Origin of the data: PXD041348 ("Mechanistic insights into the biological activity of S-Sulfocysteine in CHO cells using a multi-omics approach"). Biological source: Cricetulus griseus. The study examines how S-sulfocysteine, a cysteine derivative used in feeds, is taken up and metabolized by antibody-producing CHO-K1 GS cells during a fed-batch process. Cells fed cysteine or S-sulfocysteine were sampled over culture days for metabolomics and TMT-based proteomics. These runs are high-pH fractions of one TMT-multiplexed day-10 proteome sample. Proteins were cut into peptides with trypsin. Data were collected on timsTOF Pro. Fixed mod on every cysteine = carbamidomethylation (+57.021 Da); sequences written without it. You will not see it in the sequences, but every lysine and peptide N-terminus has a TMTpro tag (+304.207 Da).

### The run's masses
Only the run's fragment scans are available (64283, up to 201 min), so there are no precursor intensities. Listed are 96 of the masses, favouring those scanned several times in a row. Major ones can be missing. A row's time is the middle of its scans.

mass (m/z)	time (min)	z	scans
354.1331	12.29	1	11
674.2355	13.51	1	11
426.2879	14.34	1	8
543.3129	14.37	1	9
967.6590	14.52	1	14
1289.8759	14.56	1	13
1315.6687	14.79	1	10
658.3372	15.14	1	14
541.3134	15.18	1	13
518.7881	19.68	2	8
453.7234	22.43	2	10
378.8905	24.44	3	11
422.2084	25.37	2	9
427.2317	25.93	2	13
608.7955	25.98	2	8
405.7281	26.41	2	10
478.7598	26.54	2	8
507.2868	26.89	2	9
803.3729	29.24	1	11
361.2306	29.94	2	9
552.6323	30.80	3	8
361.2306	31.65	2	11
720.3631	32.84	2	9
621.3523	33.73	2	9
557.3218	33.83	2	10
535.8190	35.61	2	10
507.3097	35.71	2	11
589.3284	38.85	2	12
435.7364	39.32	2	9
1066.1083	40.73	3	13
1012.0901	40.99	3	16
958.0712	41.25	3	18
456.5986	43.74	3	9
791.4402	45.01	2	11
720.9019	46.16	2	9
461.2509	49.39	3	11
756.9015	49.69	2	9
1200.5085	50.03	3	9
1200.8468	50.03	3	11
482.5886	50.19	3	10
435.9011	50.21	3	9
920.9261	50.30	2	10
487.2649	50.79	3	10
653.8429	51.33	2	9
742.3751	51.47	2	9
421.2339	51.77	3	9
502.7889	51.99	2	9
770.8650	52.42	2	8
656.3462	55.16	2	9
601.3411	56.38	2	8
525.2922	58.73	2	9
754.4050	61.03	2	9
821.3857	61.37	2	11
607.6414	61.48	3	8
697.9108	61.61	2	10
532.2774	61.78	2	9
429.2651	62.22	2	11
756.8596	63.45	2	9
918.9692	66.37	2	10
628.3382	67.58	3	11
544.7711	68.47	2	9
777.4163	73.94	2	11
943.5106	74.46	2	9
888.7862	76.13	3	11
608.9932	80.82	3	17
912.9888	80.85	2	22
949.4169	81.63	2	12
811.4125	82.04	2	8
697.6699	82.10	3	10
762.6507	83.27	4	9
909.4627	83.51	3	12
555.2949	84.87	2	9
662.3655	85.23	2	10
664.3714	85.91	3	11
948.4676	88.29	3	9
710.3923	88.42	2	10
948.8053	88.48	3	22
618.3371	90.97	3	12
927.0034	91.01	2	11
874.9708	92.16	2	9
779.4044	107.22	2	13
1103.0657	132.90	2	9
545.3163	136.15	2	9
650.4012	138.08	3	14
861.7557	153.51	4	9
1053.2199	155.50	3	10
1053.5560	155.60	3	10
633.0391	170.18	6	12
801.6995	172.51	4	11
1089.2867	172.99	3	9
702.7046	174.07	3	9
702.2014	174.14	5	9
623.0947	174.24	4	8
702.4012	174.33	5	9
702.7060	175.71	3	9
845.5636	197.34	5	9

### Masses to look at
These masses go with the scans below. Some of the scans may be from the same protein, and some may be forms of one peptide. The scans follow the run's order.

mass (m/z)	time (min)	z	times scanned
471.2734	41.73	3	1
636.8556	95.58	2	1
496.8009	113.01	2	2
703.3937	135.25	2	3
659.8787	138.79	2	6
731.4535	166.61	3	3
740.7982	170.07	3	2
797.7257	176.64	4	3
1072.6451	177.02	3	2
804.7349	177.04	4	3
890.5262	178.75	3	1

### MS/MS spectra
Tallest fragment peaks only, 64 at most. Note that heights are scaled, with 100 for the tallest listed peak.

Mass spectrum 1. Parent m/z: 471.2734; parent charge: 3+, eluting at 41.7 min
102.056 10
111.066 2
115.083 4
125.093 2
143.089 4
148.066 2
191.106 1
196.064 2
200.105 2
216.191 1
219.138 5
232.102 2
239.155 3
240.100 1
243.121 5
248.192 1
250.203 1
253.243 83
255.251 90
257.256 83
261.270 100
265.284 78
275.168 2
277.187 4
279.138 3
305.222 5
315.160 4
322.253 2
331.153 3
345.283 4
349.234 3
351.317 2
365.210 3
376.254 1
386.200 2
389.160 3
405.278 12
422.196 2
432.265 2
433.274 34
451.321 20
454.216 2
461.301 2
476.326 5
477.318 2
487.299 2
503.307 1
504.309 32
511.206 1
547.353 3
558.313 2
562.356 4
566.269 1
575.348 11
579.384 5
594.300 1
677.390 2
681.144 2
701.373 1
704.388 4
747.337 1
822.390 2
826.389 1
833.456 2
Identified fragments: immonium E 102.056, a1+ 405.278, b1+ 433.274, y1+ 451.321, b2+ 504.309, a3+ 547.353, b3-NH3+ 558.313, y2-NH3+ 562.356, b3+ 575.348, y2+ 579.384, b4+ 704.388
Leading candidate: QAAEEQK
Chance of being right: 98%
Source protein: Glycerol-3-phosphate dehydrogenase [NAD(+)] (I79_015584, G3HX67)

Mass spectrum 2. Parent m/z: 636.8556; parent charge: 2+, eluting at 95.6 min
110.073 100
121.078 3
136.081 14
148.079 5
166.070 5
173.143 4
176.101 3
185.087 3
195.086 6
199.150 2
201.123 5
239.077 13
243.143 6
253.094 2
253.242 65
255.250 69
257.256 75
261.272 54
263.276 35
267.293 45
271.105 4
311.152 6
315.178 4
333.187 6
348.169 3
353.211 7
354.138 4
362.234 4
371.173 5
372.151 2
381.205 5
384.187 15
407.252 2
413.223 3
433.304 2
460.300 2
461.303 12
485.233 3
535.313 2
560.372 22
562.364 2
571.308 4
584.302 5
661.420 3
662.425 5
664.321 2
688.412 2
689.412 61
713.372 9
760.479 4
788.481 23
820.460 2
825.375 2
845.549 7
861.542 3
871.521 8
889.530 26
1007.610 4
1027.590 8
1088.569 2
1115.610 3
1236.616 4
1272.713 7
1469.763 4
Identified fragments: immonium H 110.073, y6-H2O++ 348.169, int THD 354.138, b1+ 362.234, y3+ 384.187, a2+ 433.304, b2+ 461.303, y4+ 485.233, b3+ 560.372, b8++ 571.308, y5+ 584.302, a4+ 661.420, b4+ 689.412, b5+ 788.481, b6-H2O+ 871.521, b6+ 889.530, precursor+ 1272.713
Leading candidate: GVVEVTHDL
Chance of being right: 99%
Source protein: Serpin H1 (A0A8C2N2D8)

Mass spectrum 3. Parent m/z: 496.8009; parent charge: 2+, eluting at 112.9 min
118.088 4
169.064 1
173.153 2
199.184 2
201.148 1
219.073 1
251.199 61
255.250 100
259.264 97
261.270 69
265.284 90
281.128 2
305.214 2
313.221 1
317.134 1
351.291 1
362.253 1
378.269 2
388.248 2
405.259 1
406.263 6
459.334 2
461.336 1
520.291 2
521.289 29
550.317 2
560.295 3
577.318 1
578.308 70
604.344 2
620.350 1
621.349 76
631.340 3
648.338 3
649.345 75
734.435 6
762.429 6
Identified fragments: y1+ 118.088, intact tag 305.214, a1+ 378.269, b1+ 406.263, b2+ 521.289, a3+ 550.317, b3-H2O+ 560.295, b3+ 578.308, a4+ 621.349, b4-H2O+ 631.340, b4+ 649.345, a5+ 734.435, b5+ 762.429
Leading candidate: TDGALLV
Chance of being right: 98%
Source protein: Serpin H1 (A0A8C2N2D8)

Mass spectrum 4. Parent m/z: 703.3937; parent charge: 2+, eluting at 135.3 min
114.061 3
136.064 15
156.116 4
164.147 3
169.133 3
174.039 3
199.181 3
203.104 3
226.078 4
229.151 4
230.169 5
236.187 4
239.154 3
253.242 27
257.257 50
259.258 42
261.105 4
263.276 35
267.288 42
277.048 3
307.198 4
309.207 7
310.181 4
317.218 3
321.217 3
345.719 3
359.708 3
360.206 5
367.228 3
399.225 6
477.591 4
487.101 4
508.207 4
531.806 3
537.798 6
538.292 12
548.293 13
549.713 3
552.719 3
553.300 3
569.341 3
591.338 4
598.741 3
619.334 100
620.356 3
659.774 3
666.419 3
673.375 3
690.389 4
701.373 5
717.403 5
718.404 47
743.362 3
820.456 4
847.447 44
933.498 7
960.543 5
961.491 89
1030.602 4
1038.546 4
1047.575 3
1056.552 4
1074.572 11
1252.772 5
Identified fragments: b2+ 548.293, a3+ 591.338, b3+ 619.334, b4-NH3+ 701.373, b4+ 718.404, b5+ 847.447, a6+ 933.498, b6+ 961.491, b7-H2O+ 1056.552, b7+ 1074.572
Leading candidate: DQAVENILLS
Chance of being right: 95%
Source protein: Serpin H1 (A0A8C2N2D8)

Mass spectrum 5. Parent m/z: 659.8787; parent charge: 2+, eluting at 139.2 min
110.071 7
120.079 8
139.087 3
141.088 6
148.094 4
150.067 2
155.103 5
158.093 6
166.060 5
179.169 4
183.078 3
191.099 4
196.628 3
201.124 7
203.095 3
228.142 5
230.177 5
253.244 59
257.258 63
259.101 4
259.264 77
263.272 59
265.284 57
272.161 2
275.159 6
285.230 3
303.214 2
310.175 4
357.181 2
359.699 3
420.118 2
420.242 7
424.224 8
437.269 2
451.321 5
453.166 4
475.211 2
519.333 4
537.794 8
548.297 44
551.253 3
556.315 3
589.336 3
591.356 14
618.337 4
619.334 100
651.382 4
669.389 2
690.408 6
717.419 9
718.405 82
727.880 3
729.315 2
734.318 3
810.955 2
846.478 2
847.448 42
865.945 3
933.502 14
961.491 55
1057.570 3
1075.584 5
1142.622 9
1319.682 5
Compared with scan 4, this peptide measures about 87.03 Da lighter. Recurring here: that scan's b2+, b3+, b4+, b5+ and b6+.
Identified fragments: b1+ 420.242, b2+ 548.297, b3+ 619.334, a4+ 690.408, b4+ 718.405, b5+ 847.448, a6+ 933.502, b6+ 961.491
Leading candidate: DQAVENILL
Chance of being right: 95%
Source protein: Serpin H1 (A0A8C2N2D8)

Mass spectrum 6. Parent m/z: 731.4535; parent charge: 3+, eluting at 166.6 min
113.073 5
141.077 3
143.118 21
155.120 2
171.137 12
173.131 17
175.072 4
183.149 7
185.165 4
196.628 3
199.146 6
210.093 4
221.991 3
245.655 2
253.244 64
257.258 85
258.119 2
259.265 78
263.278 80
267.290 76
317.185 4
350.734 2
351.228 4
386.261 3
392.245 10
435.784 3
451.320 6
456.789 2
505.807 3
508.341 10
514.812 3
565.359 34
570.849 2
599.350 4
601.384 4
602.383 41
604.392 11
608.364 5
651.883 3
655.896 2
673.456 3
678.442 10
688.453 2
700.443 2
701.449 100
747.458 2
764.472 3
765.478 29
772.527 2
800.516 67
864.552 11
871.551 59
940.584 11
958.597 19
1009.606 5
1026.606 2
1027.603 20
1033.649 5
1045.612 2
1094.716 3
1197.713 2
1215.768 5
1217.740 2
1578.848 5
Identified fragments: int SS 175.072, b1+ 392.245, y1+ 451.320, y2+ 508.341, y3+ 565.359, b3+ 602.383, a4+ 673.456, y4+ 678.442, b4+ 701.449, y5-H2O+ 747.458, y5+ 765.478, a5+ 772.527, b5+ 800.516, y6+ 864.552, b6+ 871.551, b7-H2O+ 940.584, b7+ 958.597, b8-H2O+ 1027.603, b8+ 1045.612, b10-H2O+ 1197.713, y10-NH3+ 1217.740
Leading candidate: SPLVVASSLGLVSLGGK
Chance of being right: 99%
Source protein: a variant or close relative of Serpin H1 (A0A8C2N2D8)

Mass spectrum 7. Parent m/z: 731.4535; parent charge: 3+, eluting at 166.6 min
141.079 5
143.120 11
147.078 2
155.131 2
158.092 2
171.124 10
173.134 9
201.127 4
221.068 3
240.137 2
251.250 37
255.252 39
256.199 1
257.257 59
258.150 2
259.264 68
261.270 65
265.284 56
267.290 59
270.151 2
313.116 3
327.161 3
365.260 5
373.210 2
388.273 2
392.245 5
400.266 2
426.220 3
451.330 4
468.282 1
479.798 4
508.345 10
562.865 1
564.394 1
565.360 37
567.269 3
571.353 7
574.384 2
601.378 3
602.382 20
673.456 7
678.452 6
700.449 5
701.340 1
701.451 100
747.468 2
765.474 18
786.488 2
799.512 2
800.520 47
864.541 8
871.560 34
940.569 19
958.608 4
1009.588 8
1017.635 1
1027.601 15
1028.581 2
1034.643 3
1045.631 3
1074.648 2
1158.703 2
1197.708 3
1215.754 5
The same precursor as scan 6 and at about the same time. The peaks in common include that scan's b6+, b7+, b8+, y2+, y3+, y4+, y5+ and y6+.
Identified fragments: b1+ 392.245, y2+ 508.345, y3+ 565.360, a3+ 574.384, b3+ 602.382, a4+ 673.456, y4+ 678.452, b4+ 701.451, y5-H2O+ 747.468, y5+ 765.474, b5+ 800.520, y6+ 864.541, b6+ 871.560, b7-H2O+ 940.569, b7+ 958.608, y8-NH3+ 1017.635, b8-H2O+ 1027.601, y8+ 1034.643, b8+ 1045.631, b9+ 1158.703, b10-H2O+ 1197.708
Leading candidate: SPLVVASSLGLVSLGGK
Chance of being right: 99%
Source protein: a variant or close relative of Serpin H1 (A0A8C2N2D8)

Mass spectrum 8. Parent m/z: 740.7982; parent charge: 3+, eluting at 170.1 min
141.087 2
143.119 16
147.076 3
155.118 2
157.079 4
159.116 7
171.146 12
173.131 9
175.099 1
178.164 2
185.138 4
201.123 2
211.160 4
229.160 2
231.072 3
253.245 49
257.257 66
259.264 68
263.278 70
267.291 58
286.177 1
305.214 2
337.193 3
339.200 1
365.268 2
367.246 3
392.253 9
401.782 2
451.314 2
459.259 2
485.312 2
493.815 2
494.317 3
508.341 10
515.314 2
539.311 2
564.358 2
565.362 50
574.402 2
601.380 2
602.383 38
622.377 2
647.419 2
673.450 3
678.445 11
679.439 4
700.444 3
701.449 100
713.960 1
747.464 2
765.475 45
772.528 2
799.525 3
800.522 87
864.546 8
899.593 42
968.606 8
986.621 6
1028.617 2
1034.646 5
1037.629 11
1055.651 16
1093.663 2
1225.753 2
Identified fragments: int SL 201.123, int VVS 286.177, intact tag 305.214, y1+ 451.314, y2+ 508.341, y3+ 565.362, b3+ 602.383, y4+ 678.445, b4+ 701.449, y5-H2O+ 747.464, y5+ 765.475, a5+ 772.528, b5+ 800.522, y6+ 864.546, b6+ 899.593, b7-H2O+ 968.606, b7+ 986.621, y8+ 1034.646, b8-H2O+ 1055.651, b10-H2O+ 1225.753
Leading candidate: SPLVVVSSLGLVSLGGK
Chance of being right: 99%
Source protein: Serpin H1 (A0A8C2N2D8)

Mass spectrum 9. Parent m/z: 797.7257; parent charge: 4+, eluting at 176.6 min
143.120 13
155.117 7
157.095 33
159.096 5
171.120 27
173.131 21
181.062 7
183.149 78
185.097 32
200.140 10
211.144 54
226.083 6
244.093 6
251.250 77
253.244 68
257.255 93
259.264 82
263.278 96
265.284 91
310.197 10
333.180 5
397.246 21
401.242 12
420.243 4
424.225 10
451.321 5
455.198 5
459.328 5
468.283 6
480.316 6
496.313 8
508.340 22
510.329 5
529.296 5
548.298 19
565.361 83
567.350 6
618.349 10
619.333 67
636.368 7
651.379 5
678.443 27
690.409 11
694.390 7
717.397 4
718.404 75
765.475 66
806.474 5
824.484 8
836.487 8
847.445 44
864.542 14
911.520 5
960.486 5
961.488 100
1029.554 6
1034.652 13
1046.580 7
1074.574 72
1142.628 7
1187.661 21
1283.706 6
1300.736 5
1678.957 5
Against scan 6, the neutral mass is about 995.54 Da heavier. Shared peaks include that scan's y1+, y2+, y3+, y4+, y5+ and y6+.
Identified fragments: int SPLV 397.246, b1+ 420.243, y1+ 451.321, y7-H2O++ 480.316, y2+ 508.340, b2+ 548.298, y3+ 565.361, int PLVVAS 567.350, b3+ 619.333, y4+ 678.443, a4+ 690.409, b4+ 718.404, y5+ 765.475, b5+ 847.445, y6+ 864.542, b6+ 961.488, y8+ 1034.652, a7+ 1046.580, b7+ 1074.574, b8+ 1187.661, b9-NH3+ 1283.706, b9+ 1300.736, b13-H2O+ 1678.957
Leading candidate: DQAVENILLSPLVVASSLGLVSLGGK
Chance of being right: 99%
Source protein: a variant or close relative of Serpin H1 (A0A8C2N2D8)

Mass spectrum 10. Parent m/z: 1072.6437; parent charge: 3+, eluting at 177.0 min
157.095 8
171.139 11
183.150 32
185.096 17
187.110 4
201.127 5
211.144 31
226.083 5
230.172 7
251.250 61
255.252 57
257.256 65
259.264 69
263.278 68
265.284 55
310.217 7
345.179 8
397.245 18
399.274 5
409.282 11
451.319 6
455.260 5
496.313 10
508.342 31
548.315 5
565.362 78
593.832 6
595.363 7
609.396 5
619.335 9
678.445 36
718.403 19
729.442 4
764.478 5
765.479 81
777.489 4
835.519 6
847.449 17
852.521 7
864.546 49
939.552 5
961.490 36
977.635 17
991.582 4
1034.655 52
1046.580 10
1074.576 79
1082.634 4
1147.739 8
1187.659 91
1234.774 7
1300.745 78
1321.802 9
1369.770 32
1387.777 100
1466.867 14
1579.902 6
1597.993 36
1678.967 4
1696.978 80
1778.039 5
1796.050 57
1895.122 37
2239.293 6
Relative to scan 8, this peptide measures about 995.54 Da heavier. Recurring here: scan 8's y1+, y2+, y3+, y4+, y5+, y6+ and y8+. Shifted by that mass: scan 8's b4+ to 1696.978 (b13+ here), b5+ to 1796.050 (b14+ here), b6+ to 1895.122 (b15+ here).
Identified fragments: int PL-CO 183.150, int PL 211.144, int SSLG 345.179, int SPLV 397.245, int PLVV 409.282, y1+ 451.319, y2+ 508.342, y3+ 565.362, b3+ 619.335, y4+ 678.445, b4+ 718.403, y5+ 765.479, b5+ 847.449, y6+ 864.546, b6+ 961.490, y7+ 977.635, y8+ 1034.655, a7+ 1046.580, b7+ 1074.576, y9+ 1147.739, b8+ 1187.659, y10+ 1234.774, b9+ 1300.745, y11+ 1321.802, b10-H2O+ 1369.770, b10+ 1387.777, b12-H2O+ 1579.902, b13-H2O+ 1678.967, b13+ 1696.978, b14-H2O+ 1778.039, b14+ 1796.050, b15+ 1895.122, b19+ 2239.293
Leading candidate: DQAVENILLSPLVVVSSLGLVSLGGK
Chance of being right: 99%
Source protein: Serpin H1 (A0A8C2N2D8)

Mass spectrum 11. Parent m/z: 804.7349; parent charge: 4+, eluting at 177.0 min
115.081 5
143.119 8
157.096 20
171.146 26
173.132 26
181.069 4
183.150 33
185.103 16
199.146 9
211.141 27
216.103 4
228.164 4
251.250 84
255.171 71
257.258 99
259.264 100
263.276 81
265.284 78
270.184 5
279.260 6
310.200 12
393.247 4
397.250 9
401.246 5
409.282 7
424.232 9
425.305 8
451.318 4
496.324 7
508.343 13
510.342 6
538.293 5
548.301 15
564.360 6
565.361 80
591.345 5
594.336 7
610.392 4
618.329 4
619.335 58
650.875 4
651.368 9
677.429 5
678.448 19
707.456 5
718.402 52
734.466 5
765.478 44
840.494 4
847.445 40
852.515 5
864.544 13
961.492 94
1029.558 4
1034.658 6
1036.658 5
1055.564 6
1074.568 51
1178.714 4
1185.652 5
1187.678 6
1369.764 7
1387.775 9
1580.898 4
The same neutral mass as scan 10, in a different charge state and at about the same time. Recurring here: that scan's b10+, y1+, y2+, y3+, y4+, y5+, y6+ and y8+.
Identified fragments: int PLVV 409.282, y1+ 451.318, y2+ 508.343, b2+ 548.301, y3+ 565.361, a3+ 591.345, b3+ 619.335, y4+ 678.448, b4+ 718.402, y5+ 765.478, b5+ 847.445, y6+ 864.544, b6+ 961.492, y8+ 1034.658, b7+ 1074.568, b8+ 1187.678, b10-H2O+ 1369.764, b10+ 1387.775, b12-NH3+ 1580.898
Leading candidate: DQAVENILLSPLVVVSSLGLVSLGGK
Chance of being right: 99%
Source protein: Serpin H1 (A0A8C2N2D8)

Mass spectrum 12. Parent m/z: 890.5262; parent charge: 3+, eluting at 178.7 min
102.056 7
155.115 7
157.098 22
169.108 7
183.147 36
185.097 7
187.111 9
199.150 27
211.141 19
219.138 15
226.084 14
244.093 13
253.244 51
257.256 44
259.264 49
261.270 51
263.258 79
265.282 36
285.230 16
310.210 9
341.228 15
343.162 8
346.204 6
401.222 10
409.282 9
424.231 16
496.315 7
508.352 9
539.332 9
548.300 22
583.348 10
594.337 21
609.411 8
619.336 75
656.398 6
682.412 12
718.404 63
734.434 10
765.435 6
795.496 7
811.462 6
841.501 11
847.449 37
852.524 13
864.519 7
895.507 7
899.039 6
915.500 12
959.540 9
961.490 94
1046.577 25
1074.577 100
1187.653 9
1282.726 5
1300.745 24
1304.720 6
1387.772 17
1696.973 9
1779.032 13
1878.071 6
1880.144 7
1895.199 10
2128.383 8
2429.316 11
Relative to scan 10, the neutral mass is about 546.35 Da lighter. The peaks in common include scan 10's b4+, b5+, b6+, b7+, b8+, b9+, b10+ and b13+.
Identified fragments: immonium E 102.056, int PLV 310.210, int VEN 343.162, int PLVV 409.282, int PLVVV 508.352, b2+ 548.300, b3+ 619.336, b4+ 718.404, b5+ 847.449, b6+ 961.490, a7+ 1046.577, b7+ 1074.577, b8+ 1187.653, b9-H2O+ 1282.726, b9+ 1300.745, b10+ 1387.772, b13+ 1696.973, b14-NH3+ 1779.032, b15-NH3+ 1878.071
Leading candidate: DQAVENILLSPLVVVSSLGLVSL
Chance of being right: 99%
Source protein: Serpin H1 (A0A8C2N2D8)

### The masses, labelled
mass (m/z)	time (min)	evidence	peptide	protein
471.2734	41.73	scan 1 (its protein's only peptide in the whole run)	QAAEEQK	Glycerol-3-phosphate dehydrogenase [NAD(+)] (G3HX67) (rests on one peptide)
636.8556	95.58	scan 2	GVVEVTHDL	Serpin H1 (A0A8C2N2D8)
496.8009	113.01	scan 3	TDGALLV	Serpin H1 (A0A8C2N2D8)
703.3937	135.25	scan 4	DQAVENILLS	Serpin H1 (A0A8C2N2D8)
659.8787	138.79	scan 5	DQAVENILL	Serpin H1 (A0A8C2N2D8)
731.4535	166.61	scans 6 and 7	SPLVVASSLGLVSLGGK	a variant or close relative of Serpin H1 (A0A8C2N2D8)
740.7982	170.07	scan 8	SPLVVVSSLGLVSLGGK	Serpin H1 (A0A8C2N2D8)
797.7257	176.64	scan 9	DQAVENILLSPLVVASSLGLVSLGGK	a variant or close relative of Serpin H1 (A0A8C2N2D8)
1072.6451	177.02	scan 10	DQAVENILLSPLVVVSSLGLVSLGGK	Serpin H1 (A0A8C2N2D8)
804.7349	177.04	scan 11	DQAVENILLSPLVVVSSLGLVSLGGK	Serpin H1 (A0A8C2N2D8)
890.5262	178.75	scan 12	DQAVENILLSPLVVVSSLGLVSL	Serpin H1 (A0A8C2N2D8)

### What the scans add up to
- Scans 2, 3, 4, 5, 6, 7, 8, 9, 10, 11 and 12: 9 peptides of Serpin H1 (A0A8C2N2D8) or of its close relatives.